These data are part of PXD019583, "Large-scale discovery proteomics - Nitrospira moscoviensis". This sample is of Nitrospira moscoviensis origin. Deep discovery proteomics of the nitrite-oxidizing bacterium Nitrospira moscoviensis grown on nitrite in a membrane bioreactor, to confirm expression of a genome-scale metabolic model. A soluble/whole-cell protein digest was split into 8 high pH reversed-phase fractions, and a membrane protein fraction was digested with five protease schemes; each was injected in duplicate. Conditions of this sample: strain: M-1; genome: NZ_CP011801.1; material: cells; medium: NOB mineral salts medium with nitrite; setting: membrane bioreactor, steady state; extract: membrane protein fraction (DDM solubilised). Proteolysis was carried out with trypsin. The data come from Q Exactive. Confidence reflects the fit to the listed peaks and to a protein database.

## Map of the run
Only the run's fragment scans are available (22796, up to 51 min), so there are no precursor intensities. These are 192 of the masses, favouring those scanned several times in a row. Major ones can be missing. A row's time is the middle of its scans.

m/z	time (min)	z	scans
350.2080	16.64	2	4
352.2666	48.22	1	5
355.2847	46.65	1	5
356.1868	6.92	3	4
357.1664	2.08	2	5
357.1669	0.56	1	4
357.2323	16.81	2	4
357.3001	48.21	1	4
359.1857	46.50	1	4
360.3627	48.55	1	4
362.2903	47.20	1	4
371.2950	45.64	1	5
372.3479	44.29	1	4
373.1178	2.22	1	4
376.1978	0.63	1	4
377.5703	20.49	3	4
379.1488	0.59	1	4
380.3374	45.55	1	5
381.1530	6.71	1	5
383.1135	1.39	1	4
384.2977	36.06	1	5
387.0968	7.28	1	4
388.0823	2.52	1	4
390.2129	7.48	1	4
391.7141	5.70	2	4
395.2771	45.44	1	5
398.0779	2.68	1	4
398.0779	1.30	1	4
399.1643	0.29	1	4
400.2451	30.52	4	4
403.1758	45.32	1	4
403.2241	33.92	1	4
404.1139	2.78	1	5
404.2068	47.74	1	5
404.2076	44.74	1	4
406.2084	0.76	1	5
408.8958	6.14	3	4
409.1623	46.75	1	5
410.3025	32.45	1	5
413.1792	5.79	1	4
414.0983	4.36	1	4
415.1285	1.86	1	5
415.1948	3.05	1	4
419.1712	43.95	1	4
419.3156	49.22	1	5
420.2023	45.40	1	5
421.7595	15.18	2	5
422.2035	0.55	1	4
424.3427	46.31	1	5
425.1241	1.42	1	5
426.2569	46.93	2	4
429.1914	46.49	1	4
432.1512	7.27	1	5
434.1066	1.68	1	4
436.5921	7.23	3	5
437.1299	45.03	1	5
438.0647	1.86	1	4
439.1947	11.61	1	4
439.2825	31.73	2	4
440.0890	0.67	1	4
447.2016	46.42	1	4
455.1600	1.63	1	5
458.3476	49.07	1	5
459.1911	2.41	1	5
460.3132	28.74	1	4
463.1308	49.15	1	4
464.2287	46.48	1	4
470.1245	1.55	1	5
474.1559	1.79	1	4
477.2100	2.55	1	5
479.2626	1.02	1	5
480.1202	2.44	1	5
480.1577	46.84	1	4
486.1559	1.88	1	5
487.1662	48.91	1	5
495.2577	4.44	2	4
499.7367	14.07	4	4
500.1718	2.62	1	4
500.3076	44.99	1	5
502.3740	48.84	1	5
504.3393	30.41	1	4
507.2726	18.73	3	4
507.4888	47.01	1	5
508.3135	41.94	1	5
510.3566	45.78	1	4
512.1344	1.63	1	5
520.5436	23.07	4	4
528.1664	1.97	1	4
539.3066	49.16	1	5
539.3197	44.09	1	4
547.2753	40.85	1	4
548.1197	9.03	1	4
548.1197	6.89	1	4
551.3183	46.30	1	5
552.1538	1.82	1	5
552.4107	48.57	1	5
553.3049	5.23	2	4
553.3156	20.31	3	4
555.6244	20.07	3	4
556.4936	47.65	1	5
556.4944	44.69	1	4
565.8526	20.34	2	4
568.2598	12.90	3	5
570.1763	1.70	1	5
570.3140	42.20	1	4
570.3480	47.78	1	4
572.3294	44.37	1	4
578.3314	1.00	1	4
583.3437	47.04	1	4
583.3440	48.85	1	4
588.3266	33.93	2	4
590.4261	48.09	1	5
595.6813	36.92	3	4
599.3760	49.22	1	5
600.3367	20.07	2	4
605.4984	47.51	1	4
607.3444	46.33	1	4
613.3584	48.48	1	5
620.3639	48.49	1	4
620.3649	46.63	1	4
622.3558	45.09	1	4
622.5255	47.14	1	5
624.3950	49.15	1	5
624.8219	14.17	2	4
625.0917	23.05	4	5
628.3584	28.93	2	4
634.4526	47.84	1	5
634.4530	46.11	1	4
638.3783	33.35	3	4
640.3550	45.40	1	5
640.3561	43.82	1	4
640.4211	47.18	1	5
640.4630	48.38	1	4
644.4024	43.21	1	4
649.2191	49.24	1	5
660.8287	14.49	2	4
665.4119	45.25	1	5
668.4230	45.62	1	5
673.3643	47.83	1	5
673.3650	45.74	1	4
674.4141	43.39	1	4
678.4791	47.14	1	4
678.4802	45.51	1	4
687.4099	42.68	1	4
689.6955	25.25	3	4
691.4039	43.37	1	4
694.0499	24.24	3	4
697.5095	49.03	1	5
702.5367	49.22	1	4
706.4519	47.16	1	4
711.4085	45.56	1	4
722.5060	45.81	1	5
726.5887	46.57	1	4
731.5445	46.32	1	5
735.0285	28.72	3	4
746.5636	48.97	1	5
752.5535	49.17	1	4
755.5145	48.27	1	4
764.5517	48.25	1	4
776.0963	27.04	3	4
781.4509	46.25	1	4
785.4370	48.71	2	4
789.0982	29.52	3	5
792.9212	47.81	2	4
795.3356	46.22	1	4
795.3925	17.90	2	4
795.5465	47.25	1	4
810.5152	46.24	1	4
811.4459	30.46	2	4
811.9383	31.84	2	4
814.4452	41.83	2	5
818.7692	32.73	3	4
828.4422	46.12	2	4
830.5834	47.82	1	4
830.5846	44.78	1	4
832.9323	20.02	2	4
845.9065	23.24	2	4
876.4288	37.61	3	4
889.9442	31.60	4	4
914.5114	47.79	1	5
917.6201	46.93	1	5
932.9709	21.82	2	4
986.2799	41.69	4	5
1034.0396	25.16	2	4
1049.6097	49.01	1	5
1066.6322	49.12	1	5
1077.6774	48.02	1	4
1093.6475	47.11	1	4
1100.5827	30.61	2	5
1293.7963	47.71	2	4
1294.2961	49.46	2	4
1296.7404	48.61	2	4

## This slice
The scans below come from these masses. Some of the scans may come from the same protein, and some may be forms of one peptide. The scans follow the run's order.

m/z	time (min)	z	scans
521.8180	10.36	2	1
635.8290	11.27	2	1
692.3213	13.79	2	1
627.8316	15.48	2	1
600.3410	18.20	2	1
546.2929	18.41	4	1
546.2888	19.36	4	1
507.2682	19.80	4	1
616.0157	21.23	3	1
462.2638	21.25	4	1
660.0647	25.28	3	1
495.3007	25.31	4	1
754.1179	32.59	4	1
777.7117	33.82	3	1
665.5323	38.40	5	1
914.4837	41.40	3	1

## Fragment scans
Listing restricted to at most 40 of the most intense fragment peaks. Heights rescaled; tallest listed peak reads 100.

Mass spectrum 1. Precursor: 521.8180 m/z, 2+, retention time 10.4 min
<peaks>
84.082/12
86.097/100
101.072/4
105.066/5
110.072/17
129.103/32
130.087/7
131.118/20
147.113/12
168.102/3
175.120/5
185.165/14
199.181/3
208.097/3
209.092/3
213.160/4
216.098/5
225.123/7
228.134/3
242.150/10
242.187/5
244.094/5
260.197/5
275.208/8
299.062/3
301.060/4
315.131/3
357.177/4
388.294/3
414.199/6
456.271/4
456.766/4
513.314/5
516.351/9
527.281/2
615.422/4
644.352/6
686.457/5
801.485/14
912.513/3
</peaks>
Leading candidate: IQDAVGALKK, probability 99%
Source protein: Chaperone protein DnaK (dnaK, A0A0K2GDF1)
Assigned peaks:
mz,ion
147.113,y1
275.208,y2
388.294,y3
516.351,y5
615.422,y6
686.457,y7
801.485,y8
242.150,b2
357.177,b3
527.281,b5
129.103,y1-H2O
130.087,y1-NH3
912.513,y9-NH3
456.271,y9-H2O²⁺
456.766,y9-NH3²⁺
225.123,b2-NH3
216.098,int QD-CO
228.134,int AVG
242.187,int LK
244.094,int QD
315.131,int QDA
414.199,int QDAV
84.082,immonium K-NH3
86.097,immonium L/I
101.072,immonium Q

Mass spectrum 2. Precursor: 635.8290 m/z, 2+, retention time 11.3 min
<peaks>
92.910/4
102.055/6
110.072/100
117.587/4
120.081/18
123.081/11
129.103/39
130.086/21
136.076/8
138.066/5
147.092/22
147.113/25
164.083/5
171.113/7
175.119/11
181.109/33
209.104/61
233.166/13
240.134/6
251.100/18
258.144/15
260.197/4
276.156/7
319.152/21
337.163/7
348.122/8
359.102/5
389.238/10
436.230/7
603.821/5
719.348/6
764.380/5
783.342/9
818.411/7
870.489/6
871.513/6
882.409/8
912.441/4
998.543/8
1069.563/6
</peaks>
Leading candidate: HAQVAEM[+15.9949]VLEK, probability 99%
Source protein: Transcription termination factor Rho (rho, A0A0K2G8R5)
Assigned peaks:
mz,ion
147.113,y1
276.156,y2
389.238,y3
764.380,y6
209.104,b2
337.163,b3
436.230,b4
783.342,b7
882.409,b8
129.103,y1-H2O
130.086,y1-NH3
258.144,y2-H2O
870.489,y8-CH4SO
319.152,b3-H2O
719.348,b7-CH4SO
818.411,b8-CH4SO
181.109,a2
171.113,int VA
348.122,int AEM[+15.9949]
102.055,immonium E
110.072,immonium H

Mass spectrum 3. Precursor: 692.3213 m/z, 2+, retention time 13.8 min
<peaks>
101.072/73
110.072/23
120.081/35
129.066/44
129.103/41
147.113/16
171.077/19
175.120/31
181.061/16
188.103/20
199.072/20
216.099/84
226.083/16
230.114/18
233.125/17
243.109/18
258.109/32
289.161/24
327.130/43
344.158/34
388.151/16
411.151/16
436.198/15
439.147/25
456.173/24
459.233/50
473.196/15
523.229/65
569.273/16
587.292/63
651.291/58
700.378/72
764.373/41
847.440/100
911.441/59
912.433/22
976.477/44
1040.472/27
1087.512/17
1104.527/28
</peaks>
Leading candidate: TNQEFLQSM[+15.9949]NR, probability 99%
Source protein: Transcription termination factor Rho (rho, A0A0K2G8R5)
Assigned peaks:
mz,ion
175.120,y1
289.161,y2
436.198,y3
523.229,y4
651.291,y5
764.373,y6
911.441,y7
1040.472,y8
216.099,b2
344.158,b3
473.196,b4
459.233,y4-CH4SO
587.292,y5-CH4SO
700.378,y6-CH4SO
847.440,y7-CH4SO
199.072,b2-NH3
327.130,b3-NH3
456.173,b4-NH3
188.103,a2
230.114,int QE-CO
243.109,int NQ
258.109,int QE
101.072,immonium Q
120.081,immonium F

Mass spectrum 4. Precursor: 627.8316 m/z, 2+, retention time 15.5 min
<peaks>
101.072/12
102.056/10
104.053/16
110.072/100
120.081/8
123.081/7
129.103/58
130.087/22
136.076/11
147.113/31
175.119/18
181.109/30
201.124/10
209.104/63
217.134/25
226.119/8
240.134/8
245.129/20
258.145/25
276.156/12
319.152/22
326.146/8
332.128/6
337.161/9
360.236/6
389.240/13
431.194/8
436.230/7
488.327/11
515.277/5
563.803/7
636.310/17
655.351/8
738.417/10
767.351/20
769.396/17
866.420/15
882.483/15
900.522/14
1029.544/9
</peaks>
Against scan 2, the neutral mass is about 15.99 Da lighter. Shared peaks include scan 2's b2, b3, b4, y1, y2 and y3. Moved by the same mass: that scan's b7 to 767.351, b8 to 866.420.
Leading candidate: HAQVAEMVLEK, probability 99%
Source protein: Transcription termination factor Rho (rho, A0A0K2G8R5)
Assigned peaks:
mz,ion
147.113,y1
276.156,y2
389.240,y3
209.104,b2
337.161,b3
436.230,b4
636.310,b6
767.351,b7
866.420,b8
129.103,y1-H2O
130.087,y1-NH3
258.145,y2-H2O
319.152,b3-H2O
245.129,b5-H2O²⁺
181.109,a2
332.128,int AEM
431.194,int VAEM
101.072,immonium Q
102.056,immonium E
104.053,immonium M
110.072,immonium H

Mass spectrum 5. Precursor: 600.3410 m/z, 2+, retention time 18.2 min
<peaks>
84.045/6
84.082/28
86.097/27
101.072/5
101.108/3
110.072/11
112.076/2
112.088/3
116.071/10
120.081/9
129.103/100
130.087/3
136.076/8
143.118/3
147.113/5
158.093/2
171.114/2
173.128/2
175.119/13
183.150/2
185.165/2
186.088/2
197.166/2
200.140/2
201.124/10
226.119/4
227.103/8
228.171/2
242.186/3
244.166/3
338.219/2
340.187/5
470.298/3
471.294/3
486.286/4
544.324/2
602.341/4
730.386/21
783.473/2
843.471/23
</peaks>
Leading candidate: DLKIEGAANLR, probability 99%
Source protein: Transcription termination factor Rho (rho, A0A0K2G8R5)
Assigned peaks:
mz,ion
175.119,y1
544.324,y5
730.386,y7
843.471,y8
486.286,y9²⁺
470.298,b4
158.093,y1-NH3
340.187,b3-NH3
201.124,a2
84.045,immonium E-H2O
84.082,immonium K-NH3
86.097,immonium L/I
101.108,immonium K
112.088,immonium R-NH3

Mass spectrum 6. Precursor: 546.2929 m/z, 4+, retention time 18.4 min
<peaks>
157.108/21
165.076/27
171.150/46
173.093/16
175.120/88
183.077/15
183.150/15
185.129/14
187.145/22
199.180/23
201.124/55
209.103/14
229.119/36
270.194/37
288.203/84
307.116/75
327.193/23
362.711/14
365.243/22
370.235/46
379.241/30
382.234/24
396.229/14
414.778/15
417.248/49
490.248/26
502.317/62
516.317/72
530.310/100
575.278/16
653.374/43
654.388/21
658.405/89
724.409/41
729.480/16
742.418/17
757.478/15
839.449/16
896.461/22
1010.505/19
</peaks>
Leading candidate: RLPYKVVEADNGDAHVELR via the M+1 peak, probability 99%
Source protein: Chaperone protein DnaK (dnaK, A0A0K2GDF1)
Assigned peaks:
mz,ion
175.120,y1
288.203,y2
417.248,y3
516.317,y4
653.374,y5
327.193,y5²⁺
724.409,y6
362.711,y6²⁺
839.449,y7
896.461,y8
1010.505,y9
270.194,b2
530.310,b4
658.405,b5
757.478,b6
379.241,b6²⁺
157.108,y1-H2O
370.235,b6-H2O²⁺
502.317,a4
729.480,a6
201.124,int VE-CO
209.103,int AH
229.119,int VE

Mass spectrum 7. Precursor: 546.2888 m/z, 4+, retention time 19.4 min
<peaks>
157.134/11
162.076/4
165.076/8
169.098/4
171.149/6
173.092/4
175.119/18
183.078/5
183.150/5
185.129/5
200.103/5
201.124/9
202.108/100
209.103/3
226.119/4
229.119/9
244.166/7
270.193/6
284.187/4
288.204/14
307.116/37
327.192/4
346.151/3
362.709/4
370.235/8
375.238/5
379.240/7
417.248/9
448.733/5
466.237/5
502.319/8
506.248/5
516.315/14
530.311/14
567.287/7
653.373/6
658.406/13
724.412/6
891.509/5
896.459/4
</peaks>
Leading candidate: RLPYKVVEADN[+0.9840]GDAHVELR, probability 98%
Source protein: Chaperone protein DnaK (dnaK, A0A0K2GDF1)
Assigned peaks:
mz,ion
175.119,y1
288.204,y2
417.248,y3
516.315,y4
653.373,y5
327.192,y5²⁺
724.412,y6
362.709,y6²⁺
896.459,y8
448.733,y8²⁺
506.248,y9²⁺
270.193,b2
530.311,b4
658.406,b5
379.240,b6²⁺
370.235,b6-H2O²⁺

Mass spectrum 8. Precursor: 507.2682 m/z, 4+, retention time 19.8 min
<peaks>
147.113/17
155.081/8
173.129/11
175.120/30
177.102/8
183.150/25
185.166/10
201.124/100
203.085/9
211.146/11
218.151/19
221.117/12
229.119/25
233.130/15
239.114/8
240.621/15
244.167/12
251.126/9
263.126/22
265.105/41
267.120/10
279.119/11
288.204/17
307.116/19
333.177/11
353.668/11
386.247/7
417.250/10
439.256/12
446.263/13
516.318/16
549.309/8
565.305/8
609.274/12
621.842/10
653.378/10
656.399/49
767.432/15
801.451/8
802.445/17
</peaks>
Leading candidate: LPYKVVEADNGDAHVELR via the M+1 peak, probability 90%
Source protein: Chaperone protein DnaK (dnaK, A0A0K2GDF1)
Assigned peaks:
mz,ion
175.120,y1
288.204,y2
417.250,y3
516.318,y4
653.378,y5
211.146,b2
565.305,b10²⁺
183.150,a2

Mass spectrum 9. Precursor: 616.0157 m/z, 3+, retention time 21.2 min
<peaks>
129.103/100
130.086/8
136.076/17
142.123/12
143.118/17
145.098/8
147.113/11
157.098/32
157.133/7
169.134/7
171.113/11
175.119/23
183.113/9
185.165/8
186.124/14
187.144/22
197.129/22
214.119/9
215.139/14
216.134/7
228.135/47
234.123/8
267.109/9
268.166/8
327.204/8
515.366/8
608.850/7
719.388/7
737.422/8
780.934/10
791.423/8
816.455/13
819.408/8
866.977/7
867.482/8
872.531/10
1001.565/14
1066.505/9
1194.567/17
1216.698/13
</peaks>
Leading candidate: ITASSGLSKEEVEKLVR, probability 99%
Source protein: Chaperone protein DnaK (dnaK, A0A0K2GDF1)
Assigned peaks:
mz,ion
175.119,y1
515.366,y4
872.531,y7
1001.565,y8
1216.698,y10
608.850,y10²⁺
737.422,y13²⁺
780.934,y14²⁺
816.455,y15²⁺
866.977,y16²⁺
215.139,b2
197.129,b2-H2O
268.166,b3-H2O
187.144,a2
867.482,y16²⁺ 13C

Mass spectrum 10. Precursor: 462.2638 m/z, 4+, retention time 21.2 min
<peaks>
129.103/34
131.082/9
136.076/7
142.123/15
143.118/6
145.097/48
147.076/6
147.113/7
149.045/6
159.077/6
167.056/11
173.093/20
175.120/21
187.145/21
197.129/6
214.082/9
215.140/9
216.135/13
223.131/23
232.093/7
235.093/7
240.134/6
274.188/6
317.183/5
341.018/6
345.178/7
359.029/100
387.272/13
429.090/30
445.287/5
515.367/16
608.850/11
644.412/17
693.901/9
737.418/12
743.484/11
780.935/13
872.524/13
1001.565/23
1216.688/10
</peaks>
The same neutral mass as scan 9, at another charge and at about the same time. Recurring here: scan 9's y1, y4, y7, y8, y10, y10²⁺, y13²⁺ and y14²⁺.
Leading candidate: ITASSGLSKEEVEKLVR, probability 99%
Source protein: Chaperone protein DnaK (dnaK, A0A0K2GDF1)
Assigned peaks:
mz,ion
175.120,y1
274.188,y2
387.272,y3
515.367,y4
644.412,y5
743.484,y6
872.524,y7
1001.565,y8
1216.688,y10
608.850,y10²⁺
693.901,y12²⁺
737.418,y13²⁺
780.935,y14²⁺
215.140,b2
197.129,b2-H2O
187.145,a2
214.082,int SSG-H2O
232.093,int SSG
345.178,int SKE

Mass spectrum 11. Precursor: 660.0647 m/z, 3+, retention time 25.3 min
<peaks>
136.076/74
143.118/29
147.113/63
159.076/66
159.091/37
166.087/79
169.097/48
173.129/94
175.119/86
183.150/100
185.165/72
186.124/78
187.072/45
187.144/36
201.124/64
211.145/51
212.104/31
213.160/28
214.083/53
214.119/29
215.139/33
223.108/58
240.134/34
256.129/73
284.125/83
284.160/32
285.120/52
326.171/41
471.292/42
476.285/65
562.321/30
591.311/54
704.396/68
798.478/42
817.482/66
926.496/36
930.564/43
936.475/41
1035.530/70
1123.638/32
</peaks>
Leading candidate: LVEHKKDVVILLDSITR, probability 99%
Source protein: Transcription termination factor Rho (rho, A0A0K2G8R5)
Assigned peaks:
mz,ion
175.119,y1
476.285,y4
591.311,y5
704.396,y6
817.482,y7
930.564,y8
213.160,b2
240.134,b4²⁺
186.124,y3-H2O²⁺
185.165,a2
471.292,int KKDV

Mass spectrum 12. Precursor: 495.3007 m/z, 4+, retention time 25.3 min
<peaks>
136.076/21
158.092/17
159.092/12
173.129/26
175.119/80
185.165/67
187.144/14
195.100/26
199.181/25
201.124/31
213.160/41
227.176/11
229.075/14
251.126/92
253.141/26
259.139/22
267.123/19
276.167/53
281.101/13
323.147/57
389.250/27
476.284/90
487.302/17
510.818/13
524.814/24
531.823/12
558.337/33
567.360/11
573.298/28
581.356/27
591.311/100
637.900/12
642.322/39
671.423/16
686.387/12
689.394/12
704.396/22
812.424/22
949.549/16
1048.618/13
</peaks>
Same neutral mass as scan 11, at another charge and at about the same time. The peaks in common include that scan's b2, y1, y4, y5 and y6.
Leading candidate: LVEHKKDVVILLDSITR, probability 99%
Source protein: Transcription termination factor Rho (rho, A0A0K2G8R5)
Assigned peaks:
mz,ion
175.119,y1
276.167,y2
389.250,y3
476.284,y4
591.311,y5
704.396,y6
213.160,b2
949.549,b8
1048.618,b9
524.814,b9²⁺
581.356,b10²⁺
637.900,b11²⁺
158.092,y1-NH3
259.139,y2-NH3
573.298,y5-H2O
686.387,y6-H2O
185.165,a2
173.129,int SI-CO
199.181,int IL-CO
201.124,int SI
227.176,int IL

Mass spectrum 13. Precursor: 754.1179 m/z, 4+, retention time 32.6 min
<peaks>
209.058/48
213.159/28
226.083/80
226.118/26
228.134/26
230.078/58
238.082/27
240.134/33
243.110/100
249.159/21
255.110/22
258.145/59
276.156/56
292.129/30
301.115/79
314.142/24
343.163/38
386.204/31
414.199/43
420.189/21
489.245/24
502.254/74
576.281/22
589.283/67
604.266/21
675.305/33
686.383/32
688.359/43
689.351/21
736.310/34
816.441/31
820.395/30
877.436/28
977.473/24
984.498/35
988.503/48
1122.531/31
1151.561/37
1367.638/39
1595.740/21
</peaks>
Leading candidate: NQADNLIYQTEKNISEYGDKVSPEEK via the M+1 peak, probability 45%; alternatively NQADNLIYQTEKN[+0.9840]ISEYGDKVSPEEK, probability 40%; alternatively NQADN[+0.9840]LIYQTEKNISEYGDKVSPEEK, probability 5%
Source protein: Chaperone protein DnaK (dnaK, A0A0K2GDF1)
Assigned peaks (first sequence):
mz,ion
276.156,y2
502.254,y4
589.283,y5
688.359,y6
816.441,y7
988.503,y9
1151.561,y10
576.281,y10²⁺
1367.638,y12
1122.531,y19²⁺
243.110,b2
314.142,b3
258.145,y2-H2O
675.305,y12-H2O²⁺
226.083,b2-NH3
228.134,int NL
230.078,int DN
292.129,int YQ
301.115,int ADN
343.163,int DNL
414.199,int ADNL

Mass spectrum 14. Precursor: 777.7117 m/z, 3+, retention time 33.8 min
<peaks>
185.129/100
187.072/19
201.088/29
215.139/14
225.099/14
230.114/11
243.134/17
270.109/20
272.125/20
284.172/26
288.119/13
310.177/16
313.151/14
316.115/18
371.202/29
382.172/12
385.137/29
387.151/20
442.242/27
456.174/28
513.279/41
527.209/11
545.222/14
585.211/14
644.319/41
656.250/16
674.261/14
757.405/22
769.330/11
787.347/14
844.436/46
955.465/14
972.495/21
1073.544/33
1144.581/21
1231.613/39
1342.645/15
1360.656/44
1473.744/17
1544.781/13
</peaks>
Leading candidate: ALEGTDAEAIESATQSLMAASHK, probability 99%
Source protein: Chaperone protein DnaK (dnaK, A0A0K2GDF1)
Assigned peaks:
mz,ion
284.172,y2
371.202,y3
442.242,y4
513.279,y5
644.319,y6
757.405,y7
844.436,y8
972.495,y9
1073.544,y10
1144.581,y11
1231.613,y12
1360.656,y13
1473.744,y14
1544.781,y15
185.129,b2
787.347,b8
955.465,y9-NH3
1342.645,y13-H2O
187.072,int EG
201.088,int AE
215.139,int LE-CO
225.099,int SH
230.114,int TQ
243.134,int LE
270.109,int EGT-H2O
272.125,int AEA
288.119,int EGT
316.115,int DAE
387.151,int DAEA

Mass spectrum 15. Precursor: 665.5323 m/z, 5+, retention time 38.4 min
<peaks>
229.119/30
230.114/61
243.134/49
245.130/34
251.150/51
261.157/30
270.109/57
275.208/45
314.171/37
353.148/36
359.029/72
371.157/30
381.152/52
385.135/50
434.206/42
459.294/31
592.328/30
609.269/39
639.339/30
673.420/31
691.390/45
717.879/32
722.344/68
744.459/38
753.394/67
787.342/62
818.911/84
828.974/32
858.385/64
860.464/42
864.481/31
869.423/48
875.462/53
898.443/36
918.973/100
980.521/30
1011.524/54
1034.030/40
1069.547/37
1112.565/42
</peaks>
Leading candidate: ALEGTDAEAIESATQSLMAASHKLAEEMYKK, probability 90%
Source protein: Chaperone protein DnaK (dnaK, A0A0K2GDF1)
Assigned peaks:
mz,ion
275.208,y2
898.443,y7
1011.524,y8
717.879,y12²⁺
753.394,y13²⁺
818.911,y14²⁺
875.462,y15²⁺
918.973,y16²⁺
1112.565,y20²⁺
314.171,b3
787.342,b8
858.385,b9
230.114,int AAS

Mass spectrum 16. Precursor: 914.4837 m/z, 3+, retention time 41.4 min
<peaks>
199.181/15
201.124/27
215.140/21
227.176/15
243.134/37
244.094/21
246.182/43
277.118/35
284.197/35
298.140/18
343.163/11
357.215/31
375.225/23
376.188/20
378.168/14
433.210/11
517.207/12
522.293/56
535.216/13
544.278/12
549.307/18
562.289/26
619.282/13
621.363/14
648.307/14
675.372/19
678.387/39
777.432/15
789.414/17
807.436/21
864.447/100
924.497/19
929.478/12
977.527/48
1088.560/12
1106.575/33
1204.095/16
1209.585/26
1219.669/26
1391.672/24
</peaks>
Leading candidate: IAVYDLGGGTFDISILEIGEGVFEVK, probability 99%
Source protein: Chaperone protein DnaK (dnaK, A0A0K2GDF1)
Assigned peaks:
mz,ion
246.182,y2
375.225,y3
522.293,y4
621.363,y5
678.387,y6
807.436,y7
864.447,y8
977.527,y9
1106.575,y10
1219.669,y11
284.197,b3
562.289,b5
675.372,b6
789.414,b8
1209.585,b12
357.215,y3-H2O
1088.560,y10-H2O
544.278,b5-H2O
929.478,b10-H2O
199.181,int IL-CO
201.124,int IS
215.140,int LE-CO
227.176,int IL
243.134,int LE
244.094,int GEG
277.118,int FE
343.163,int DLGG
376.188,int FDI
378.168,int VYD
433.210,int EGVF

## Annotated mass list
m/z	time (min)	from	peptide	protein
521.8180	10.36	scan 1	IQDAVGALKK	dnaK
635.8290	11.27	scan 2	HAQVAEM[+15.9949]VLEK	rho
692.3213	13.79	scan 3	TNQEFLQSM[+15.9949]NR	rho
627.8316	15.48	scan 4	HAQVAEMVLEK	rho
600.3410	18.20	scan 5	DLKIEGAANLR	rho
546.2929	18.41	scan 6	RLPYKVVEADNGDAHVELR via the M+1 peak	dnaK
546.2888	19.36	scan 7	RLPYKVVEADN[+0.9840]GDAHVELR	dnaK
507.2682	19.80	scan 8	LPYKVVEADNGDAHVELR via the M+1 peak	dnaK
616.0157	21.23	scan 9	ITASSGLSKEEVEKLVR	dnaK
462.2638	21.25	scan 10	ITASSGLSKEEVEKLVR	dnaK
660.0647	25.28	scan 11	LVEHKKDVVILLDSITR	rho
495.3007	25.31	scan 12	LVEHKKDVVILLDSITR	rho
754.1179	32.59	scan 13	NQADNLIYQTEKNISEYGDKVSPEEK via the M+1 peak (uncertain)	dnaK
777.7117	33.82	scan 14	ALEGTDAEAIESATQSLMAASHK	dnaK
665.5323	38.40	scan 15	ALEGTDAEAIESATQSLMAASHKLAEEMYKK	dnaK
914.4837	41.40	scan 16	IAVYDLGGGTFDISILEIGEGVFEVK	dnaK

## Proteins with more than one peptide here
- Scans 1, 6, 7, 8, 9, 10, 13, 14, 15 and 16: 8 peptides of Chaperone protein DnaK (dnaK, A0A0K2GDF1). These scans cover residues 88-106, 189-214, 496-512, 532-557 and 560-600 of its 639 residues.
- Scans 2, 3, 4, 5, 11 and 12: 4 peptides of Transcription termination factor Rho (rho, A0A0K2G8R5). These scans cover residues 28-38, 244-254, 258-274 and 413-423 of its 423 residues.